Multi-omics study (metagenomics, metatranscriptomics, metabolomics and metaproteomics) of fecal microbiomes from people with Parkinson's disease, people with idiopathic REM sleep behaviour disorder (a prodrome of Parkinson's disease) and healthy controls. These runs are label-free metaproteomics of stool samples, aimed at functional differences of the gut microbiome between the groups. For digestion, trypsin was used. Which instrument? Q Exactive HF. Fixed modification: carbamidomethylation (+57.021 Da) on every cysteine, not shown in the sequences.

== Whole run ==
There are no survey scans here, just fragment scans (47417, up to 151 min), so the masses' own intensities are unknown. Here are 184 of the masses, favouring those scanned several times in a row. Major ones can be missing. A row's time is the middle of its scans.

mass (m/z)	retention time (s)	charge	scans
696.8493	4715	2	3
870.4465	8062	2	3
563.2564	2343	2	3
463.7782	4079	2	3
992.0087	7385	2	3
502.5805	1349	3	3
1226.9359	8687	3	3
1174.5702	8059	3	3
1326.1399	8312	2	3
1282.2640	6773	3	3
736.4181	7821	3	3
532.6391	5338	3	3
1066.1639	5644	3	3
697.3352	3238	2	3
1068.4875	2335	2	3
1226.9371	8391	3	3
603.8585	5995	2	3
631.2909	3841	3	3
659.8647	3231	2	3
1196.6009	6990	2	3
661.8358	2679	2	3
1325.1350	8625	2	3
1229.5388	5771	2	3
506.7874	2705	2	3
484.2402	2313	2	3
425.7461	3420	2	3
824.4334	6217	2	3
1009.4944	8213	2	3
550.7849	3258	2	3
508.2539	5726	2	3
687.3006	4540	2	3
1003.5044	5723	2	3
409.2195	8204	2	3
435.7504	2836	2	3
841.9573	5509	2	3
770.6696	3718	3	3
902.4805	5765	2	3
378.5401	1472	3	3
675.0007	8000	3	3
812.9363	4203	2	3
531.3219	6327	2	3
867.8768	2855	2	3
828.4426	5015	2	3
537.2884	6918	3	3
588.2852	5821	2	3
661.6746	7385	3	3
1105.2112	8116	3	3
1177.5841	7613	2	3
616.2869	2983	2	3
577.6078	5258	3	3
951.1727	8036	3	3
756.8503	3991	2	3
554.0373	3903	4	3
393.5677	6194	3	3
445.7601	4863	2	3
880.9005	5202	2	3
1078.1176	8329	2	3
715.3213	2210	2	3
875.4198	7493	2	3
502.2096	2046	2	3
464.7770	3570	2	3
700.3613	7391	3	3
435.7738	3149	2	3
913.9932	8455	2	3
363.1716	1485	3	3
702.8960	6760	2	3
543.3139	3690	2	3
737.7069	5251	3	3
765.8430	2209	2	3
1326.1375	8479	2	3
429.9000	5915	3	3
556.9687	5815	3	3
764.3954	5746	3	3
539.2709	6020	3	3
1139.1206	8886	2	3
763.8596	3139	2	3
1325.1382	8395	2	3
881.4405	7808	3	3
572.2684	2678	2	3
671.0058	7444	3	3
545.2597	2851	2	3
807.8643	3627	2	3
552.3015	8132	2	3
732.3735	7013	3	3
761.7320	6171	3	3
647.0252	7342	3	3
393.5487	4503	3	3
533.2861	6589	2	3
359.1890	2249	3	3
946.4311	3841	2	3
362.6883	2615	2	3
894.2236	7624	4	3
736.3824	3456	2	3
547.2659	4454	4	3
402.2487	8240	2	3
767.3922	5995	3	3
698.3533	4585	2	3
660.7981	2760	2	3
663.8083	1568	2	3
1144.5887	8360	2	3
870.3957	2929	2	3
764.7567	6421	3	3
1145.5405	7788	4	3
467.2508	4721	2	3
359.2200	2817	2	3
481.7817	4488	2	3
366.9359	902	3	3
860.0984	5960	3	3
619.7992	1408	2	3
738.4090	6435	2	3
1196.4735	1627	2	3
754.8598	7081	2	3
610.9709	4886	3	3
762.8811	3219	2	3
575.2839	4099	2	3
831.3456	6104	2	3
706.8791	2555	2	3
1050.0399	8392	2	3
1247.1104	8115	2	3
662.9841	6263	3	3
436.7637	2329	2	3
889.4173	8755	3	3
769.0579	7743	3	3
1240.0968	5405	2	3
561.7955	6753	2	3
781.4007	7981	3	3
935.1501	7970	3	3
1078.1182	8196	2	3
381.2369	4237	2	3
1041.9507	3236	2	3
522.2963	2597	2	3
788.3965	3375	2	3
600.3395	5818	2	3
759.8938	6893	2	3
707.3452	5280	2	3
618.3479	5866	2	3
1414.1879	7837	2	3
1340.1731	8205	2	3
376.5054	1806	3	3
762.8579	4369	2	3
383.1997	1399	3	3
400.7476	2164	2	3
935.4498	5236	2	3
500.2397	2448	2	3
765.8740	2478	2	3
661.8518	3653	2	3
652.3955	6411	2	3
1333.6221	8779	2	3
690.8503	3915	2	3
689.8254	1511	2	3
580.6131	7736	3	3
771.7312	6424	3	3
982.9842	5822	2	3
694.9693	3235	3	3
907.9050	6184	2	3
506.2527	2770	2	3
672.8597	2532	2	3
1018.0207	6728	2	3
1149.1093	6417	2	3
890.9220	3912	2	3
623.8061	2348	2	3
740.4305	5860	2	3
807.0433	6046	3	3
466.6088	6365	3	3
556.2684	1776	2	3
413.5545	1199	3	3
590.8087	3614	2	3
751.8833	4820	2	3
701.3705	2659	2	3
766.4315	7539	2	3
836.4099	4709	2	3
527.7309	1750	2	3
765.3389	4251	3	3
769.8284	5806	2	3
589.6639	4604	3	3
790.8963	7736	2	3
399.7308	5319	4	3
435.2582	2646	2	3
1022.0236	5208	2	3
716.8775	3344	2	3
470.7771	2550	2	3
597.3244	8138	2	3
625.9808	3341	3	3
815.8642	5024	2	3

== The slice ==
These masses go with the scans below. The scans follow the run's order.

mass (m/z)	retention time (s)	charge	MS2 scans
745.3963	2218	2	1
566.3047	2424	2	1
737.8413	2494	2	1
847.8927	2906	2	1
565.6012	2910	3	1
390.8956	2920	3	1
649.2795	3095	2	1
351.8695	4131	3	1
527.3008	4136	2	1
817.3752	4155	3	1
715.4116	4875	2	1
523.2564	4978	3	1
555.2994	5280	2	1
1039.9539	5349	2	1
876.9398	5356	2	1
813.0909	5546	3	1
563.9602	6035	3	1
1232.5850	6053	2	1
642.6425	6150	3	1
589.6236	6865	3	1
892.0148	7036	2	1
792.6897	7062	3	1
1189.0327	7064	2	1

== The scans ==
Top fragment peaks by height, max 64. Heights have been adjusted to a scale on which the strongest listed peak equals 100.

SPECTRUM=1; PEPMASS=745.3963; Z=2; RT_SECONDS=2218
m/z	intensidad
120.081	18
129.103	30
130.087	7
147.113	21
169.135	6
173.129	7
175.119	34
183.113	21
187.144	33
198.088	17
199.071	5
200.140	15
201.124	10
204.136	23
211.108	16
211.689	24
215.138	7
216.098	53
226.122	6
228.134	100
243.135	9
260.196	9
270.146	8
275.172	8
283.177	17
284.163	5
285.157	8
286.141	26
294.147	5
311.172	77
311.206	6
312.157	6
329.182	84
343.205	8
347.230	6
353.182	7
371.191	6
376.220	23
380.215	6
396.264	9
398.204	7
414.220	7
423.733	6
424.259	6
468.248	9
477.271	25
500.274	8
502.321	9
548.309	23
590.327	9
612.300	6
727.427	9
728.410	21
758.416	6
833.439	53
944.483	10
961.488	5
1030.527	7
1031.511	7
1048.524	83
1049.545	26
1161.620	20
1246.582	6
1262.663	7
Peptide call: INTISQSPTATTAGK
Estimated confidence: 0.99
Interpreted peaks:
129.103 → y1-H2O
130.087 → y1-NH3
147.113 → y1
173.129 → internal IS-CO
183.113 → internal IS-H2O
187.144 → internal TI-CO
198.088 → internal NT-H2O
200.140 → a2
201.124 → internal IS
204.136 → y2
211.108 → b2-NH3
215.138 → internal TI
216.098 → internal NT
228.134 → b2
270.146 → internal PTA
275.172 → y3
286.141 → internal SPT
311.172 → b3-H2O
312.157 → b3-NH3
329.182 → b3
371.191 → internal PTAT
376.220 → y4
424.259 → b4-H2O
477.271 → y5
548.309 → y6
833.439 → y9
944.483 → y10-NH3
961.488 → y10
1030.527 → y11-H2O
1031.511 → y11-NH3
1048.524 → y11
1161.620 → y12
1262.663 → y13

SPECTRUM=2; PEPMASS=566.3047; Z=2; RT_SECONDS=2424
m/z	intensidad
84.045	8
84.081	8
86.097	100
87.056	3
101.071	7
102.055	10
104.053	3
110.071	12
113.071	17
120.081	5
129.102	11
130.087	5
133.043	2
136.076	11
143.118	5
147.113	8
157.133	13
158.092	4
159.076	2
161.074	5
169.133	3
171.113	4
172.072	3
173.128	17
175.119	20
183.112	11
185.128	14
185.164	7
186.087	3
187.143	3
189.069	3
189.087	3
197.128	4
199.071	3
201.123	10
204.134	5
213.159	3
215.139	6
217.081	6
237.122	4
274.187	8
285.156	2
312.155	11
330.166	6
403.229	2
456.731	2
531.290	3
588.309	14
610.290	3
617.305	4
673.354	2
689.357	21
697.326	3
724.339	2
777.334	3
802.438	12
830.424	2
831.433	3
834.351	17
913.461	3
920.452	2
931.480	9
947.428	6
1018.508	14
Peptide call: ISELTGQEVR
Estimated confidence: 0.99
Interpreted peaks:
84.045 → Imm-E-H2O
86.097 → Imm-L/I
101.071 → Imm-Q
102.055 → Imm-E
158.092 → y1-NH3
159.076 → internal TG
173.128 → a2
175.119 → y1
183.112 → b2-H2O
186.087 → internal GQ
187.143 → internal LT-CO
189.087 → internal SE-CO
197.128 → internal LT-H2O
199.071 → internal SE-H2O
201.123 → b2
215.139 → internal LT
217.081 → internal SE
274.187 → y2
312.155 → b3-H2O
330.166 → b3
403.229 → y3
531.290 → y4
588.309 → y5
689.357 → y6
802.438 → y7
931.480 → y8
1018.508 → y9

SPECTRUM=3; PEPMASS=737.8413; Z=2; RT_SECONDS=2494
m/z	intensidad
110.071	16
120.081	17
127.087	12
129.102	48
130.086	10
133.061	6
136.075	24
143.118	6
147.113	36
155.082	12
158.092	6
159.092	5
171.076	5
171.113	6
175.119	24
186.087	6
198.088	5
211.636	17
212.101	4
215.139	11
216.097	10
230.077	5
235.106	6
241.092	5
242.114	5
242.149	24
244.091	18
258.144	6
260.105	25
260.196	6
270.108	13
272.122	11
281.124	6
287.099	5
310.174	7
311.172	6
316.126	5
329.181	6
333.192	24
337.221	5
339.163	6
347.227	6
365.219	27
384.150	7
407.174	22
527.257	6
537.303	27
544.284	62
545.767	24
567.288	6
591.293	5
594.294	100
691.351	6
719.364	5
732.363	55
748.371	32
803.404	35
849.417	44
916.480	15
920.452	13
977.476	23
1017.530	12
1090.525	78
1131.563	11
Peptide call: none found

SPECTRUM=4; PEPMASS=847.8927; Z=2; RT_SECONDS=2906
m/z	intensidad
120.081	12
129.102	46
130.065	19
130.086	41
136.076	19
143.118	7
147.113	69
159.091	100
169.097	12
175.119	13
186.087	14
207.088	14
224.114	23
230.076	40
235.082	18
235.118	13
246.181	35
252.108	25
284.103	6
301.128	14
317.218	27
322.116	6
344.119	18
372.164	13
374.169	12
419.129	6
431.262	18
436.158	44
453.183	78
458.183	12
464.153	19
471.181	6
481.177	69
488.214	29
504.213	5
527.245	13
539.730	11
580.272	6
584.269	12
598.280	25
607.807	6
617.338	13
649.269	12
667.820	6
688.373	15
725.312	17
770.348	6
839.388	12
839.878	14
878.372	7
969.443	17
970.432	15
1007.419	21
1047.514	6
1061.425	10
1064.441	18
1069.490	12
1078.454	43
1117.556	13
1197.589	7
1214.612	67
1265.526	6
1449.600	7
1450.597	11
Peptide call: NDNHPATQEAWNAVK
Estimated confidence: 0.90
Interpreted peaks:
129.102 → y1-H2O
130.086 → y1-NH3
147.113 → y1
159.091 → Imm-W
169.097 → internal PA
186.087 → internal NA
224.114 → internal NH-CO
230.076 → b2
235.118 → internal HP
246.181 → y2
252.108 → internal NH
301.128 → internal WN
317.218 → y3
344.119 → b3
372.164 → internal AWN
431.262 → y4
453.183 → a4
464.153 → b4-NH3
481.177 → b4
504.213 → b9^2+
527.245 → internal PATQE
539.730 → b10^2+
598.280 → internal PATQEA
607.807 → y11^2+
617.338 → y5
649.269 → b6
667.820 → y12-NH3^2+
688.373 → y6
725.312 → b13^2+
839.388 → precursor-NH3^2+
878.372 → b8
1007.419 → b9
1061.425 → b10-NH3
1078.454 → b10
1117.556 → y10
1197.589 → y11-NH3
1214.612 → y11
1449.600 → b13
1450.597 → b13 M+1

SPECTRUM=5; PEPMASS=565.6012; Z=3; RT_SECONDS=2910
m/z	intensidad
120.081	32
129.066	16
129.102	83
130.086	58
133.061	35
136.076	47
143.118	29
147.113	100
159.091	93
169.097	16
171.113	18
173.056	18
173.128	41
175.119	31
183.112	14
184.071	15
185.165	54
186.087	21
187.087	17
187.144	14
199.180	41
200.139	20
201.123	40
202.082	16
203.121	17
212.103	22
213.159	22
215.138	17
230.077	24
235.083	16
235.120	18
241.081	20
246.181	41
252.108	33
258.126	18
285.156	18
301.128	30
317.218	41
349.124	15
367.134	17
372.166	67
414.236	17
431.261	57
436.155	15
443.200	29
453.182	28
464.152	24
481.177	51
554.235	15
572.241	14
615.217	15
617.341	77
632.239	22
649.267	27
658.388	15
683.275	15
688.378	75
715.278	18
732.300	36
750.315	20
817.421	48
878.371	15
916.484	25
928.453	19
The same neutral mass as scan 4, in a different charge state and at about the same time. Recurring here: that scan's b6, b8, y1, y2, y3, y4, y5 and y6.
Peptide call: NDNHPATQEAWNAVK
Estimated confidence: 0.99
Interpreted peaks:
129.102 → y1-H2O
130.086 → y1-NH3
143.118 → internal AV-CO
147.113 → y1
159.091 → Imm-W
169.097 → internal PA
171.113 → internal AV
186.087 → internal NA
202.082 → a2
230.077 → b2
235.120 → internal HP
246.181 → y2
252.108 → internal NH
258.126 → internal AW
285.156 → internal NAV
301.128 → internal WN
317.218 → y3
367.134 → internal DNH
372.166 → internal AWN
414.236 → y4-NH3
431.261 → y4
443.200 → internal AWNA
453.182 → a4
464.152 → b4-NH3
481.177 → b4
617.341 → y5
632.239 → b6-NH3
649.267 → b6
688.378 → y6
732.300 → b7-H2O
750.315 → b7
817.421 → y7
878.371 → b8
928.453 → y8-NH3

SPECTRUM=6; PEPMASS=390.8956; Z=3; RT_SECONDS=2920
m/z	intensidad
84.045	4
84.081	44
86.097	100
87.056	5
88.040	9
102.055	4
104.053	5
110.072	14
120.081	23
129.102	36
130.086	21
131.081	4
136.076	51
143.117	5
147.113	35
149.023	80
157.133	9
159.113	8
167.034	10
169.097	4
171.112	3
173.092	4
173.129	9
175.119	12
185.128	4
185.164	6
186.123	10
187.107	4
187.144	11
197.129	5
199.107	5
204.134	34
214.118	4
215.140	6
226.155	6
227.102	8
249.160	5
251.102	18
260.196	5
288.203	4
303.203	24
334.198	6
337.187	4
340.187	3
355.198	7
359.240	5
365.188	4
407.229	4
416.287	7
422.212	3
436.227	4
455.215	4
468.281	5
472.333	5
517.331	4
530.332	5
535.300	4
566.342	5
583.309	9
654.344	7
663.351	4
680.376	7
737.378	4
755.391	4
Peptide call: KPELDATIVGK
Estimated confidence: 0.99
Interpreted peaks:
84.045 → Imm-E-H2O
84.081 → Imm-K-NH3
86.097 → Imm-L/I
88.040 → Imm-D
102.055 → Imm-E
129.102 → y1-H2O
130.086 → y1-NH3
147.113 → y1
169.097 → b3-H2O^2+
186.123 → y2-H2O
187.107 → y2-NH3
204.134 → y2
226.155 → b2
303.203 → y3
337.187 → b3-H2O
340.187 → internal PEL
355.198 → b3
416.287 → y4
455.215 → internal PELD
468.281 → b4
517.331 → y5
583.309 → b5
654.344 → b6
737.378 → b7-H2O
755.391 → b7

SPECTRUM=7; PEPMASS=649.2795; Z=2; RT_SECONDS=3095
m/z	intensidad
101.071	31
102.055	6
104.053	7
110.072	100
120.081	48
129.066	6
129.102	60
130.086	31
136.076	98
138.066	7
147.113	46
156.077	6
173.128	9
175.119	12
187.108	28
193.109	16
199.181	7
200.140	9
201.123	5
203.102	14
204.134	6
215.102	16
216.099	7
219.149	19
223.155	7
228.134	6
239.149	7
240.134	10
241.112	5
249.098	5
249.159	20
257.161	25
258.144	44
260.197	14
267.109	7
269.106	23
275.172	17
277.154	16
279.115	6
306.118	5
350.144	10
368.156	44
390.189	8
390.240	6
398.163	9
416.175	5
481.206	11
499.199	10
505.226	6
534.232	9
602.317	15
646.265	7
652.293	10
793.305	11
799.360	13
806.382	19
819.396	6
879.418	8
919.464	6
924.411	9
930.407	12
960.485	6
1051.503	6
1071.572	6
Peptide call: TEHMFFDDQK
Estimated confidence: 0.99
Interpreted peaks:
101.071 → Imm-Q
102.055 → Imm-E
104.053 → Imm-M
110.072 → Imm-H
120.081 → Imm-F
129.102 → y1-H2O
130.086 → y1-NH3
147.113 → y1
203.102 → a2
241.112 → internal HM-CO
249.098 → internal EH-H2O
257.161 → y2-H2O
258.144 → y2-NH3
267.109 → internal EH
269.106 → internal HM
275.172 → y2
279.115 → internal MF
350.144 → b3-H2O
368.156 → b3
416.175 → internal HMF
499.199 → b4
505.226 → y4
534.232 → y8^2+
646.265 → b5
652.293 → y5
799.360 → y6
930.407 → y7

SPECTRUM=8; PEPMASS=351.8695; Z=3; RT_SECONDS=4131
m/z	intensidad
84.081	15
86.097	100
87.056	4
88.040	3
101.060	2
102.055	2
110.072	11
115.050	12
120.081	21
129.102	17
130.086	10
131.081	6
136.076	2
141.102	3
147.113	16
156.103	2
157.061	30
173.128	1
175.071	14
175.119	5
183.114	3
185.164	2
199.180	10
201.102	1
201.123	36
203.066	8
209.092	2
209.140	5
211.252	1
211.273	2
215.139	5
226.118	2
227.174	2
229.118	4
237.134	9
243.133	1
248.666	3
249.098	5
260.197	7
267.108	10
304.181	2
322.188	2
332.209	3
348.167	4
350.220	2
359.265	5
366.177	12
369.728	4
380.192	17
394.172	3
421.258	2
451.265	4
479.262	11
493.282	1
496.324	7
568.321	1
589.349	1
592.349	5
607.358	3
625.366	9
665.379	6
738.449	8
Peptide call: SDILEHVLK
Estimated confidence: 0.99
Interpreted peaks:
84.081 → Imm-K-NH3
86.097 → Imm-L/I
88.040 → Imm-D
102.055 → Imm-E
110.072 → Imm-H
129.102 → y1-H2O
130.086 → y1-NH3
147.113 → y1
175.071 → a2
199.180 → internal IL-CO
201.123 → internal DI-CO
203.066 → b2
209.140 → internal HV-CO
215.139 → internal LE-CO
227.174 → internal IL
229.118 → internal DI
237.134 → internal HV
243.133 → internal LE
248.666 → y4^2+
249.098 → internal EH-H2O
260.197 → y2
267.108 → internal EH
304.181 → y5-H2O^2+
348.167 → internal EHV-H2O
350.220 → internal HVL
359.265 → y3
366.177 → internal EHV
369.728 → y6^2+
380.192 → internal LEH
479.262 → internal LEHV
496.324 → y4
607.358 → y5-H2O
625.366 → y5
738.449 → y6

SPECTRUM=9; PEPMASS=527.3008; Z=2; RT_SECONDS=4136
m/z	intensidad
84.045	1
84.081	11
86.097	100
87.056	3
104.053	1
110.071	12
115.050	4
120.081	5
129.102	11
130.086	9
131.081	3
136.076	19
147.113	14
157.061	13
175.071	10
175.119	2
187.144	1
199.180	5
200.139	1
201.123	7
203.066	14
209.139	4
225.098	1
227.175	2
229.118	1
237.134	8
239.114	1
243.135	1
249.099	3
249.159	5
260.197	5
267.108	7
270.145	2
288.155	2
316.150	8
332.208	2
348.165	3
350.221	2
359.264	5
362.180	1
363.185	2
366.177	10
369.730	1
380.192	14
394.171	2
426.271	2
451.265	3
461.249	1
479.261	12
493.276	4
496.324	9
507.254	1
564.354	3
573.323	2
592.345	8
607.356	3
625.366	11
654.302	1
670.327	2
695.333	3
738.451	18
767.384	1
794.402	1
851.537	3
Same neutral mass as scan 8, in a different charge state and at about the same time. Recurring here: that scan's b2, y1, y2, y3, y4, y5, y6 and y6^2+.
Peptide call: SDILEHVLK
Estimated confidence: 0.99
Interpreted peaks:
84.045 → Imm-E-H2O
84.081 → Imm-K-NH3
86.097 → Imm-L/I
110.071 → Imm-H
129.102 → y1-H2O
130.086 → y1-NH3
147.113 → y1
175.071 → a2
199.180 → internal IL-CO
201.123 → internal DI-CO
203.066 → b2
209.139 → internal HV-CO
227.175 → internal IL
229.118 → internal DI
237.134 → internal HV
239.114 → internal EH-CO
243.135 → internal LE
249.099 → internal EH-H2O
260.197 → y2
267.108 → internal EH
288.155 → a3
316.150 → b3
348.165 → internal EHV-H2O
350.221 → internal HVL
359.264 → y3
362.180 → internal LEH-H2O
366.177 → internal EHV
369.730 → y6^2+
380.192 → internal LEH
426.271 → y7^2+
479.261 → internal LEHV
493.276 → internal ILEH
496.324 → y4
607.356 → y5-H2O
625.366 → y5
695.333 → b6
738.451 → y6
794.402 → b7
851.537 → y7

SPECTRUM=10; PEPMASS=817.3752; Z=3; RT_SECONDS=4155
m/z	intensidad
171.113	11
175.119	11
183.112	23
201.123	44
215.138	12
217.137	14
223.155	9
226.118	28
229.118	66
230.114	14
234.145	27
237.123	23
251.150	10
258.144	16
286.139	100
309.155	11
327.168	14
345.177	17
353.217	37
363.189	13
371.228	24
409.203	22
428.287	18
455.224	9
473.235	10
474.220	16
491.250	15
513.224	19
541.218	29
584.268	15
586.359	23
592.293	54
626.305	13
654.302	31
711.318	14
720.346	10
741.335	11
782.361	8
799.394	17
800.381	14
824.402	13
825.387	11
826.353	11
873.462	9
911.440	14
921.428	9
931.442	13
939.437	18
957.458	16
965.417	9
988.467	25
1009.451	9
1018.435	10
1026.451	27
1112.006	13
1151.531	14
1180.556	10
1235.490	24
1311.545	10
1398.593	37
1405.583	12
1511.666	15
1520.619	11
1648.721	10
Peptide call: IDGIGSQMHISCYGNPQTQESK
Estimated confidence: 0.99
Interpreted peaks:
171.113 → internal GI
201.123 → a2
223.155 → internal HI-CO
226.118 → internal PQ
229.118 → b2
230.114 → internal QT
234.145 → y2
237.123 → y4-H2O^2+
251.150 → internal HI
258.144 → a3
286.139 → b3
309.155 → internal PQT-H2O
327.168 → internal PQT
345.177 → y3-H2O
363.189 → y3
409.203 → y7^2+
455.224 → internal PQTQ
473.235 → y4-H2O
474.220 → y4-NH3
491.250 → y4
584.268 → internal PQTQE
592.293 → y5
654.302 → b7-NH3
720.346 → y6
741.335 → y20^3+
799.394 → y7-H2O
800.381 → y7-NH3
911.440 → a9
921.428 → b9-H2O
931.442 → y8
939.437 → b9
988.467 → y9
1026.451 → y18^2+
1151.531 → y10
1311.545 → y11
1398.593 → y12
1511.666 → y13
1648.721 → y14

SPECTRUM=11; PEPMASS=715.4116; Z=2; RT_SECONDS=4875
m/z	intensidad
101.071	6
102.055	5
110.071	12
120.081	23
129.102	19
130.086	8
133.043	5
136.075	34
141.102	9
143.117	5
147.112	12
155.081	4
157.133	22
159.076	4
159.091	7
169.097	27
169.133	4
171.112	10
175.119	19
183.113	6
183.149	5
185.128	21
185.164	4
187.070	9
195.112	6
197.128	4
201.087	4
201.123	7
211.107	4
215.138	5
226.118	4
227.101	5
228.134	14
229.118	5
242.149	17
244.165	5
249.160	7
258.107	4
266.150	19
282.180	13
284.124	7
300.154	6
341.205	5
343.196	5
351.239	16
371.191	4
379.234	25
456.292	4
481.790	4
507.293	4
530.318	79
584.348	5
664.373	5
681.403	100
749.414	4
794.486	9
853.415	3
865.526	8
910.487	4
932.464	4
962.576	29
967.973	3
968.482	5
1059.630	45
Peptide call: ALGEPPAIPGAPAIR
Estimated confidence: 0.99
Interpreted peaks:
102.055 → Imm-E
141.102 → internal PA-CO
143.117 → internal LG-CO
155.081 → internal PG
157.133 → a2
159.076 → internal GE-CO
169.097 → internal PA
171.112 → internal LG
175.119 → y1
185.128 → b2
187.070 → internal GE
195.112 → internal PP
226.118 → internal PGA
227.101 → internal EP
242.149 → b3
266.150 → internal PPA
282.180 → internal PAI
284.124 → internal GEP
300.154 → internal LGE
341.205 → y7^2+
343.196 → a4
371.191 → b4
379.234 → internal PPAI
456.292 → y4
481.790 → y10^2+
507.293 → internal PAIPGA
530.318 → y11^2+
584.348 → y6
664.373 → y7-NH3
681.403 → y7
749.414 → b8
794.486 → y8
865.526 → y9
962.576 → y10
1059.630 → y11

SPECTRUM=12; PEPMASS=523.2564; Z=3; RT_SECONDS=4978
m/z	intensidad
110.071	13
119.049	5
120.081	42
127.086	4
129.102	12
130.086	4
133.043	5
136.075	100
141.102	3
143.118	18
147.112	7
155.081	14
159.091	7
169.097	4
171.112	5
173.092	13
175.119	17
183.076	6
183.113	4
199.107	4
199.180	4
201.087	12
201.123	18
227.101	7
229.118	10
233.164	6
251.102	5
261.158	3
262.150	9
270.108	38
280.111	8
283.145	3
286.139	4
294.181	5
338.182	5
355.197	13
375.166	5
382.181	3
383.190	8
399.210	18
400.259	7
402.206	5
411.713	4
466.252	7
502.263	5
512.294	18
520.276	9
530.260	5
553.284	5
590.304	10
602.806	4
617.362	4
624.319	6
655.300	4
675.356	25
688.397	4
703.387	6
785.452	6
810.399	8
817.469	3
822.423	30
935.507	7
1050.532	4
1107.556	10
Peptide call: EAYPGDIFYLHSR
Estimated confidence: 0.99
Interpreted peaks:
110.071 → Imm-H
120.081 → Imm-F
127.086 → internal PG-CO
136.075 → Imm-Y
155.081 → internal PG
173.092 → a2
175.119 → y1
183.076 → b2-H2O
201.087 → b2
201.123 → internal DI-CO
229.118 → internal DI
233.164 → internal IF-CO
261.158 → internal IF
262.150 → y2
270.108 → internal PGD
286.139 → internal GDI
338.182 → y5^2+
382.181 → y3-NH3
383.190 → internal PGDI
399.210 → y3
402.206 → y10^3+
411.713 → y6^2+
512.294 → y4
530.260 → internal PGDIF
602.806 → y10^2+
675.356 → y5
822.423 → y6
935.507 → y7
1050.532 → y8
1107.556 → y9

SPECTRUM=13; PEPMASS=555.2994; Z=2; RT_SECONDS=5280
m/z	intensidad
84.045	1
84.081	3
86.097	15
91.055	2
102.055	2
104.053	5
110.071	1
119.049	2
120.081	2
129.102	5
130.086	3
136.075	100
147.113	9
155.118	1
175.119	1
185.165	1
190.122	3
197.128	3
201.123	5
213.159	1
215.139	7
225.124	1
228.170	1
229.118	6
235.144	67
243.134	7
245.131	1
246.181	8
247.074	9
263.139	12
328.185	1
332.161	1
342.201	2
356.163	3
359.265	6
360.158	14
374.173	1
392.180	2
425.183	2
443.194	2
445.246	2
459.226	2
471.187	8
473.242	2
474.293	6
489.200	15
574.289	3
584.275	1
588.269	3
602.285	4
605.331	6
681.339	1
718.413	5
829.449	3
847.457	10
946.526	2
Peptide call: YVEIMDIVK
Estimated confidence: 0.99
Interpreted peaks:
84.045 → Imm-E-H2O
84.081 → Imm-K-NH3
86.097 → Imm-L/I
102.055 → Imm-E
104.053 → Imm-M
129.102 → y1-H2O
130.086 → y1-NH3
136.075 → Imm-Y
147.113 → y1
185.165 → internal IV-CO
201.123 → internal VE-CO
213.159 → internal IV
215.139 → internal EI-CO
225.124 → internal EI-H2O
228.170 → y2-H2O
229.118 → internal VE
235.144 → a2
243.134 → internal EI
245.131 → b2-H2O
246.181 → y2
247.074 → internal MD
263.139 → b2
328.185 → internal DIV
342.201 → internal VEI
359.265 → y3
360.158 → internal IMD
374.173 → b3-H2O
392.180 → b3
459.226 → internal MDIV
473.242 → internal VEIM
474.293 → y4
489.200 → internal EIMD
605.331 → y5
718.413 → y6
829.449 → y7-H2O
847.457 → y7
946.526 → y8

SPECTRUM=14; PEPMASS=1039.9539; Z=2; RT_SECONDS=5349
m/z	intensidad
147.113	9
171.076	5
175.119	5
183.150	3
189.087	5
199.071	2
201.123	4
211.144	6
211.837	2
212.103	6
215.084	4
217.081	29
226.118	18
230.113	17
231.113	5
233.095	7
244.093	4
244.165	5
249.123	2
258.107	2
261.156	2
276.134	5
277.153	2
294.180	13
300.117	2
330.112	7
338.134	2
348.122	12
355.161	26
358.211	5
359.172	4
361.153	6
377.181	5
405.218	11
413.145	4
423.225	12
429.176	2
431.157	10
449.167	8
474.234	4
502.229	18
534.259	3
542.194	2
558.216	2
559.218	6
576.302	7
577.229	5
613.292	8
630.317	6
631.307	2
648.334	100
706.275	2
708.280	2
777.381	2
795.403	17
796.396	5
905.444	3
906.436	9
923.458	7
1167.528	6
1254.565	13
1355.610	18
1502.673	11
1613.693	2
Peptide call: TDMTQFTSEDQFPQEFK
Estimated confidence: 0.99
Interpreted peaks:
147.113 → y1
189.087 → a2
199.071 → b2-H2O
212.103 → internal TQ-H2O
215.084 → internal MT-H2O
217.081 → b2
226.118 → internal PQ
230.113 → internal TQ
231.113 → internal FT-H2O
233.095 → internal MT
244.093 → internal DQ
249.123 → internal FT
258.107 → internal QE
276.134 → internal QF
277.153 → y2-NH3
294.180 → y2
330.112 → b3-H2O
348.122 → b3
355.161 → internal PQE
359.172 → internal TQF-H2O
361.153 → internal MTQ
377.181 → internal TQF
405.218 → y3-H2O
423.225 → y3
431.157 → b4-H2O
449.167 → b4
502.229 → internal FPQE
534.259 → y4-NH3
559.218 → b5-H2O
577.229 → b5
630.317 → y5-H2O
631.307 → y5-NH3
648.334 → y5
795.403 → y6
905.444 → y7-H2O
906.436 → y7-NH3
923.458 → y7
1167.528 → y9
1254.565 → y10
1355.610 → y11
1502.673 → y12
1613.693 → y13-NH3

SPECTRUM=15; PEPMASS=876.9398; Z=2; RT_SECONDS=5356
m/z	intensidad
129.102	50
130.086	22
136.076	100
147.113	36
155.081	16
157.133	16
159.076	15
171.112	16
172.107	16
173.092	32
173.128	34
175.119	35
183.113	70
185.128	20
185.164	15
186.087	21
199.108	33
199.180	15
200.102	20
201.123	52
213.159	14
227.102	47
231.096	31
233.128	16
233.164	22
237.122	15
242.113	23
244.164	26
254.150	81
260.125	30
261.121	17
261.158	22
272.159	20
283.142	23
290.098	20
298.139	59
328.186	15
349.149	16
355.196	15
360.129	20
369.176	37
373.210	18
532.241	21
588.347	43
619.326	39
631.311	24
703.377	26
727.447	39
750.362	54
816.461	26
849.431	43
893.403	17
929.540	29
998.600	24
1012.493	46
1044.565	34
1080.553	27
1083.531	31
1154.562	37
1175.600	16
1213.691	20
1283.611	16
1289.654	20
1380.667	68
Peptide call: ISATPEAAYVMCQAIK
Estimated confidence: 0.99
Interpreted peaks:
129.102 → y1-H2O
130.086 → y1-NH3
136.076 → Imm-Y
147.113 → y1
155.081 → internal AT-H2O
157.133 → internal AI-CO
159.076 → internal SA
171.112 → internal TP-CO
172.107 → internal QA-CO
173.092 → internal AT
173.128 → a2
183.113 → b2-H2O
185.128 → internal AI
199.108 → internal TP
200.102 → internal QA
201.123 → b2
227.102 → internal PE
242.113 → internal SAT-H2O
244.164 → a3
254.150 → b3-H2O
260.125 → internal SAT
272.159 → b3
298.139 → internal PEA
355.196 → b4-H2O
369.176 → internal PEAA
373.210 → b4
532.241 → internal PEAAY
619.326 → y5
631.311 → internal PEAAYV
750.362 → y6
849.431 → y7
1012.493 → y8
1083.531 → y9
1154.562 → y10
1283.611 → y11
1380.667 → y12

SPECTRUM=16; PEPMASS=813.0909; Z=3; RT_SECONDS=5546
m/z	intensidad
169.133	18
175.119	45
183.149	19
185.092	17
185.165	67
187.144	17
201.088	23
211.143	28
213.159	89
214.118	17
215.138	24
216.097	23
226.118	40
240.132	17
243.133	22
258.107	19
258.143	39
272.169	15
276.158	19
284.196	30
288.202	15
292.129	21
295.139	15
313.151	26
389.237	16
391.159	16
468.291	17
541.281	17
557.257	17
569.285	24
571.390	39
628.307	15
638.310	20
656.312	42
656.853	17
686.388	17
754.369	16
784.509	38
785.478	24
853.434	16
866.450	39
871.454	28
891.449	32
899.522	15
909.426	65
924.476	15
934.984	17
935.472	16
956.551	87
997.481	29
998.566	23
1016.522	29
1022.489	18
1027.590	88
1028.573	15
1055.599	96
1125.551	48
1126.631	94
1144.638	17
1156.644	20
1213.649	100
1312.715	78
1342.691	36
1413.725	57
Peptide call: VGGAFHSPLMQPAKDELQAAIEK
Estimated confidence: 0.90
Interpreted peaks:
214.118 → b3
258.143 → y2-H2O
276.158 → y2
389.237 → y3
569.285 → b6
638.310 → b7-H2O
656.312 → b7
656.853 → y12^2+
866.450 → b9
934.984 → y17^2+
997.481 → b10
1016.522 → y9
1125.551 → b11
1126.631 → y10-H2O
1144.638 → y10
1312.715 → y12
Likely also present: VLAEGEAGDNVGLLLR [z=2] - y1 175.119, b2 213.159, b3 284.196, y2 288.202, y5 571.390, y8 899.522, y9 956.551, y10 1027.590, y12 1213.649, y13 1342.691, y14 1413.725

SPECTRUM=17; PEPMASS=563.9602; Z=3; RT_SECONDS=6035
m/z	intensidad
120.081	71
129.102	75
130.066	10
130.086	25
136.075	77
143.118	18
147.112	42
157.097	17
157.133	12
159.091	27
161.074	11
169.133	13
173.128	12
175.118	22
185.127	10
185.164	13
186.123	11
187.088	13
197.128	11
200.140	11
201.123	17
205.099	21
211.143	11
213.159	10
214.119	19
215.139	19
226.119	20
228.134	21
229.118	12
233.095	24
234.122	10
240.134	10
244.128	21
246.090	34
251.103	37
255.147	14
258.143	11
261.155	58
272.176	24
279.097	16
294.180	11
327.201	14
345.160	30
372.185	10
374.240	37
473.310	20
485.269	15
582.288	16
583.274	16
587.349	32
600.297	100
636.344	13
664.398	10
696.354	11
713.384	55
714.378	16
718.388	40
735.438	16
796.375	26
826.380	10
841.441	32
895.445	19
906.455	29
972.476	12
Peptide call: KENLDIAGMMNVLNK
Estimated confidence: 0.99
Interpreted peaks:
129.102 → y1-H2O
130.086 → y1-NH3
147.112 → y1
157.133 → internal IA-CO
185.127 → internal IA
185.164 → internal VL-CO
186.123 → internal NV-CO
200.140 → internal NL-CO
201.123 → internal LD-CO
213.159 → internal VL
214.119 → internal NV
228.134 → internal NL
229.118 → internal LD
240.134 → b2-H2O
244.128 → y2-NH3
246.090 → internal MN
258.143 → b2
261.155 → y2
294.180 → y5^2+
327.201 → internal NVL
345.160 → internal MNV
372.185 → b3
374.240 → y3
473.310 → y4
485.269 → b4
582.288 → b5-H2O
583.274 → b5-NH3
587.349 → y5
600.297 → b5
696.354 → b6-NH3
713.384 → b6
718.388 → y6
841.441 → b8
906.455 → y8
972.476 → b9

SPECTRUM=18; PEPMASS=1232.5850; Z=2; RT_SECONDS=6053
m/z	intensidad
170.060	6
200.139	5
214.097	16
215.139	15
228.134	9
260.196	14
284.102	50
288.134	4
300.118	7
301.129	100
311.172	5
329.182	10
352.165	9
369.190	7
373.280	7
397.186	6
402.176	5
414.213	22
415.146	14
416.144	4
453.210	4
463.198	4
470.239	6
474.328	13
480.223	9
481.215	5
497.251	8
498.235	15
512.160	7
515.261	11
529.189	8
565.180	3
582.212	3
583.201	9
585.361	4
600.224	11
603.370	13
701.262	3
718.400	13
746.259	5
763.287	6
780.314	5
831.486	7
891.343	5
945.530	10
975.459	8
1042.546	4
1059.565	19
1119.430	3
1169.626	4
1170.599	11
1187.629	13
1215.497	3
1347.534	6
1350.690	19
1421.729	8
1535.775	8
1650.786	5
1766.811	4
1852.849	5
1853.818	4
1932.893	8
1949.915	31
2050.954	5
Peptide call: WNITPSDDNAYQNNLDETLLK
Estimated confidence: 0.99
Interpreted peaks:
200.139 → internal NI-CO
215.139 → internal IT
228.134 → internal NI
260.196 → y2
284.102 → b2-NH3
300.118 → internal PSD
301.129 → b2
311.172 → internal NIT-H2O
329.182 → internal NIT
373.280 → y3
397.186 → b3-NH3
414.213 → b3
415.146 → internal PSDD
416.144 → internal DDNA
470.239 → internal QNNL
474.328 → y4
497.251 → b4-H2O
498.235 → b4-NH3
515.261 → b4
529.189 → internal PSDDN
585.361 → y5-H2O
600.224 → internal PSDDNA
603.370 → y5
718.400 → y6
831.486 → y7
945.530 → y8
975.459 → y17^2+
1042.546 → y9-NH3
1059.565 → y9
1169.626 → y10-H2O
1170.599 → y10-NH3
1187.629 → y10
1350.690 → y11
1421.729 → y12
1535.775 → y13
1650.786 → y14
1852.849 → y16
1932.893 → y17-NH3
1949.915 → y17
2050.954 → y18

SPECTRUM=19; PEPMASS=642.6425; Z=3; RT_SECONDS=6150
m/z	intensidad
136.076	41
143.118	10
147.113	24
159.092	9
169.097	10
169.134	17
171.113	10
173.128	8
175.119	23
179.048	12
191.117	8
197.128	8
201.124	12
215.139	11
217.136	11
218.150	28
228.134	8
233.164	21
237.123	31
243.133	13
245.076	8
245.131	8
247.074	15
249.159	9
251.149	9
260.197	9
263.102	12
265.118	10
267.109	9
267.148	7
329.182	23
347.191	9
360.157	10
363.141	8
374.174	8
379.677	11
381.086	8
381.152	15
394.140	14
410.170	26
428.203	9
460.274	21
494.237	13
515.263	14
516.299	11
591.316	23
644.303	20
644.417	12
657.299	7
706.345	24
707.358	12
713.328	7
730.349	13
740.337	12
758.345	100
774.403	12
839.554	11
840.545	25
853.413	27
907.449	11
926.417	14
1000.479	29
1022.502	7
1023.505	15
Peptide call: TYIHENPAFFDMLEAK
Estimated confidence: 0.99
Interpreted peaks:
136.076 → Imm-Y
147.113 → y1
169.097 → internal PA
201.124 → y2-NH3
215.139 → internal LE-CO
217.136 → internal ML-CO
218.150 → y2
237.123 → a2
243.133 → internal LE
245.131 → internal ML
247.074 → internal DM
251.149 → internal IH
263.102 → internal FD
265.118 → b2
267.109 → internal HE
329.182 → y3-H2O
347.191 → y3
360.157 → internal DML
363.141 → internal HEN-H2O
374.174 → internal MLE
379.677 → b6^2+
381.152 → internal HEN
394.140 → internal FDM
410.170 → internal FFD
428.203 → b7^2+
460.274 → y4
494.237 → internal IHEN
515.263 → b4
591.316 → y5
644.303 → b5
706.345 → y6
730.349 → a6
740.337 → b6-H2O
758.345 → b6
853.413 → y7
1000.479 → y8

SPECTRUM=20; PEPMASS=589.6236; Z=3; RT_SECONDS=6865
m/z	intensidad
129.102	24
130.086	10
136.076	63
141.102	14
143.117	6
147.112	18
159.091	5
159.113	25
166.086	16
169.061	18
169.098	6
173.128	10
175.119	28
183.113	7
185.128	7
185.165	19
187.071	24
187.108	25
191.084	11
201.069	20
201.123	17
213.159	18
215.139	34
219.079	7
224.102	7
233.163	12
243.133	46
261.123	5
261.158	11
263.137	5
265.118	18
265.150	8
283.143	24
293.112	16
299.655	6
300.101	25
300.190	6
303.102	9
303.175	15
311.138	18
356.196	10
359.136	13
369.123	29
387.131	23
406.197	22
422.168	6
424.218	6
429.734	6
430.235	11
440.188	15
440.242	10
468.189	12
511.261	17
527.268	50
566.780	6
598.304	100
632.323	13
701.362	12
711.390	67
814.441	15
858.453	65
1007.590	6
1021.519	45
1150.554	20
Peptide call: EGMSVLEYFIASHGAR
Estimated confidence: 0.99
Interpreted peaks:
136.076 → Imm-Y
159.113 → internal SV-CO
169.061 → b2-H2O
169.098 → internal SV-H2O
175.119 → y1
185.128 → internal IA
185.165 → internal VL-CO
187.071 → b2
187.108 → internal SV
191.084 → internal MS-CO
201.069 → internal MS-H2O
213.159 → internal VL
215.139 → internal LE-CO
219.079 → internal MS
233.163 → internal FI-CO
243.133 → internal LE
261.158 → internal FI
265.118 → internal EY-CO
283.143 → internal YF-CO
293.112 → internal EY
299.655 → y6^2+
300.101 → b3-H2O
300.190 → internal SVL
303.175 → y3
311.138 → internal YF
356.196 → y7^2+
387.131 → b4-H2O
406.197 → internal LEY
429.734 → y8^2+
440.242 → y4
511.261 → y9^2+
527.268 → y5
566.780 → y10-H2O^2+
598.304 → y6
632.323 → y11^2+
711.390 → y7
858.453 → y8
1021.519 → y9
1150.554 → y10

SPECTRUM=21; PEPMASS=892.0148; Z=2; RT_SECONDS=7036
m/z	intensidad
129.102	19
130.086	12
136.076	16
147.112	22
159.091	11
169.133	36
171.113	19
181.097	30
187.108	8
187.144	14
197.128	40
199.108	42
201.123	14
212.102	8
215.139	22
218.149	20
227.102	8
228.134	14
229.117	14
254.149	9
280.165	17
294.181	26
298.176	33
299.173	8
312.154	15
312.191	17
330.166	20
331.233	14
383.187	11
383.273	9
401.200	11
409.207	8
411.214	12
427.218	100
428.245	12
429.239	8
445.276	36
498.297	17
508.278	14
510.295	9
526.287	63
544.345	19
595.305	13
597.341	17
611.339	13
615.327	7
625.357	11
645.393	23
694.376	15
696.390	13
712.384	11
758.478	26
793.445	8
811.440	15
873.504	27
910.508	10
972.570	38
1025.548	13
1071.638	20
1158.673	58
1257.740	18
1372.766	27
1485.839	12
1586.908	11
Peptide call: none found

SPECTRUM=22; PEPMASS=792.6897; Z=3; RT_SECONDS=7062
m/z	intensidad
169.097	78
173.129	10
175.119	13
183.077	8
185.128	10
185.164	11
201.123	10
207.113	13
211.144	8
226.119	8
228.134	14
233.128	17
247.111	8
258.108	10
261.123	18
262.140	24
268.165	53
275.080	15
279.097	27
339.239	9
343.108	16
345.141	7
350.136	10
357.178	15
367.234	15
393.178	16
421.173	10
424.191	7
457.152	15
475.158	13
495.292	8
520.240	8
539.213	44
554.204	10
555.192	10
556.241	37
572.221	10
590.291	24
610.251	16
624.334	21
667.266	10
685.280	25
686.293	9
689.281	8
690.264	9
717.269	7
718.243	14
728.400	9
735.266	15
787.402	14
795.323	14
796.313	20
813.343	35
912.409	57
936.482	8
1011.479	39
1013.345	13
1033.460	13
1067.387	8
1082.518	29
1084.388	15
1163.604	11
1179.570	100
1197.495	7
Peptide call: EACNPYYDALPAVVQEYMDK
Estimated confidence: 0.99
Interpreted peaks:
169.097 → internal PA
183.077 → b2-H2O
185.128 → internal AL
211.144 → internal LP
228.134 → internal VQ
233.128 → internal PY-CO
258.108 → internal QE
261.123 → internal PY
262.140 → y2
268.165 → internal PAV
275.080 → internal CN
279.097 → internal YD
343.108 → b3-H2O
350.136 → internal YDA
357.178 → internal VQE
367.234 → internal PAVV
393.178 → y3
421.173 → internal QEY
457.152 → b4-H2O
475.158 → b4
495.292 → internal PAVVQ
520.240 → internal VQEY
539.213 → y4-NH3
554.204 → b5-H2O
555.192 → b5-NH3
556.241 → y4
572.221 → b5
590.291 → y10^2+
610.251 → internal PYYDA
624.334 → internal PAVVQE
667.266 → y5-H2O
685.280 → y5
717.269 → b6-H2O
718.243 → b6-NH3
735.266 → b6
795.323 → y6-H2O
796.313 → y6-NH3
813.343 → y6
912.409 → y7
1011.479 → y8
1067.387 → b9-NH3
1082.518 → y9
1084.388 → b9
1179.570 → y10
1197.495 → b10

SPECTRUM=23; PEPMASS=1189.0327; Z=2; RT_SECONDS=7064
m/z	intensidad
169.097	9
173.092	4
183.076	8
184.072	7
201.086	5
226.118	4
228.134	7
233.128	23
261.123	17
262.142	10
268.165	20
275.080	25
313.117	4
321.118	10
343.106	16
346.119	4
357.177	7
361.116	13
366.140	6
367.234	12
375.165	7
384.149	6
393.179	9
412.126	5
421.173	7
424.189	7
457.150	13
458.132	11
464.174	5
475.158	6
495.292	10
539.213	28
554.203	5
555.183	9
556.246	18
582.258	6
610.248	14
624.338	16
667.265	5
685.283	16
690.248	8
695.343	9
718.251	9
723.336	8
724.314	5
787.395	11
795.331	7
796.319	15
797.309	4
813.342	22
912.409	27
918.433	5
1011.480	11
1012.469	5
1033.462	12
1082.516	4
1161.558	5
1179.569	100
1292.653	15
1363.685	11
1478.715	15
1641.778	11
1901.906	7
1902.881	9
Peptide call: EACNPYYDALPAVVQEYMDK selected as M+1
Estimated confidence: 0.99
Interpreted peaks:
169.097 → internal PA
173.092 → a2
183.076 → b2-H2O
201.086 → b2
228.134 → internal VQ
233.128 → internal PY-CO
261.123 → internal PY
262.142 → y2
268.165 → internal PAV
275.080 → internal CN
343.106 → b3-H2O
346.119 → internal ACN
357.177 → internal VQE
361.116 → b3
367.234 → internal PAVV
375.165 → y3-H2O
393.179 → y3
421.173 → internal QEY
457.150 → b4-H2O
458.132 → b4-NH3
475.158 → b4
495.292 → internal PAVVQ
539.213 → y4-NH3
554.203 → b5-H2O
555.183 → b5-NH3
556.246 → y4
610.248 → internal PYYDA
624.338 → internal PAVVQE
685.283 → y5
718.251 → b6-NH3
723.336 → internal PYYDAL
795.331 → y6-H2O
796.319 → y6-NH3
813.342 → y6
912.409 → y7
1011.480 → y8
1082.516 → y9
1161.558 → y10-H2O
1179.569 → y10
1292.653 → y11
1363.685 → y12
1478.715 → y13
1641.778 → y14
1901.906 → y16

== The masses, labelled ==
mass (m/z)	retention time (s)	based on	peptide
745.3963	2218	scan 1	INTISQSPTATTAGK
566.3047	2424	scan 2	ISELTGQEVR
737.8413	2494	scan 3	unknown
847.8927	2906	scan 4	NDNHPATQEAWNAVK
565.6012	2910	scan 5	NDNHPATQEAWNAVK
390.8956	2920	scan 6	KPELDATIVGK
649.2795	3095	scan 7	TEHMFFDDQK
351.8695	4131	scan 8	SDILEHVLK
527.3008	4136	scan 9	SDILEHVLK
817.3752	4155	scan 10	IDGIGSQMHISCYGNPQTQESK
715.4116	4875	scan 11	ALGEPPAIPGAPAIR
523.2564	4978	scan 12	EAYPGDIFYLHSR
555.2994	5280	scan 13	YVEIMDIVK
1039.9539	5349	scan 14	TDMTQFTSEDQFPQEFK
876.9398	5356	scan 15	ISATPEAAYVMCQAIK
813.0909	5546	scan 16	VGGAFHSPLMQPAKDELQAAIEK
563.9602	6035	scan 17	KENLDIAGMMNVLNK
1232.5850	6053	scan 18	WNITPSDDNAYQNNLDETLLK
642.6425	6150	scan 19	TYIHENPAFFDMLEAK
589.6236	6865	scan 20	EGMSVLEYFIASHGAR
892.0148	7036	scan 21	unknown
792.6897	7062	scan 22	EACNPYYDALPAVVQEYMDK
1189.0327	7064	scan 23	EACNPYYDALPAVVQEYMDK selected as M+1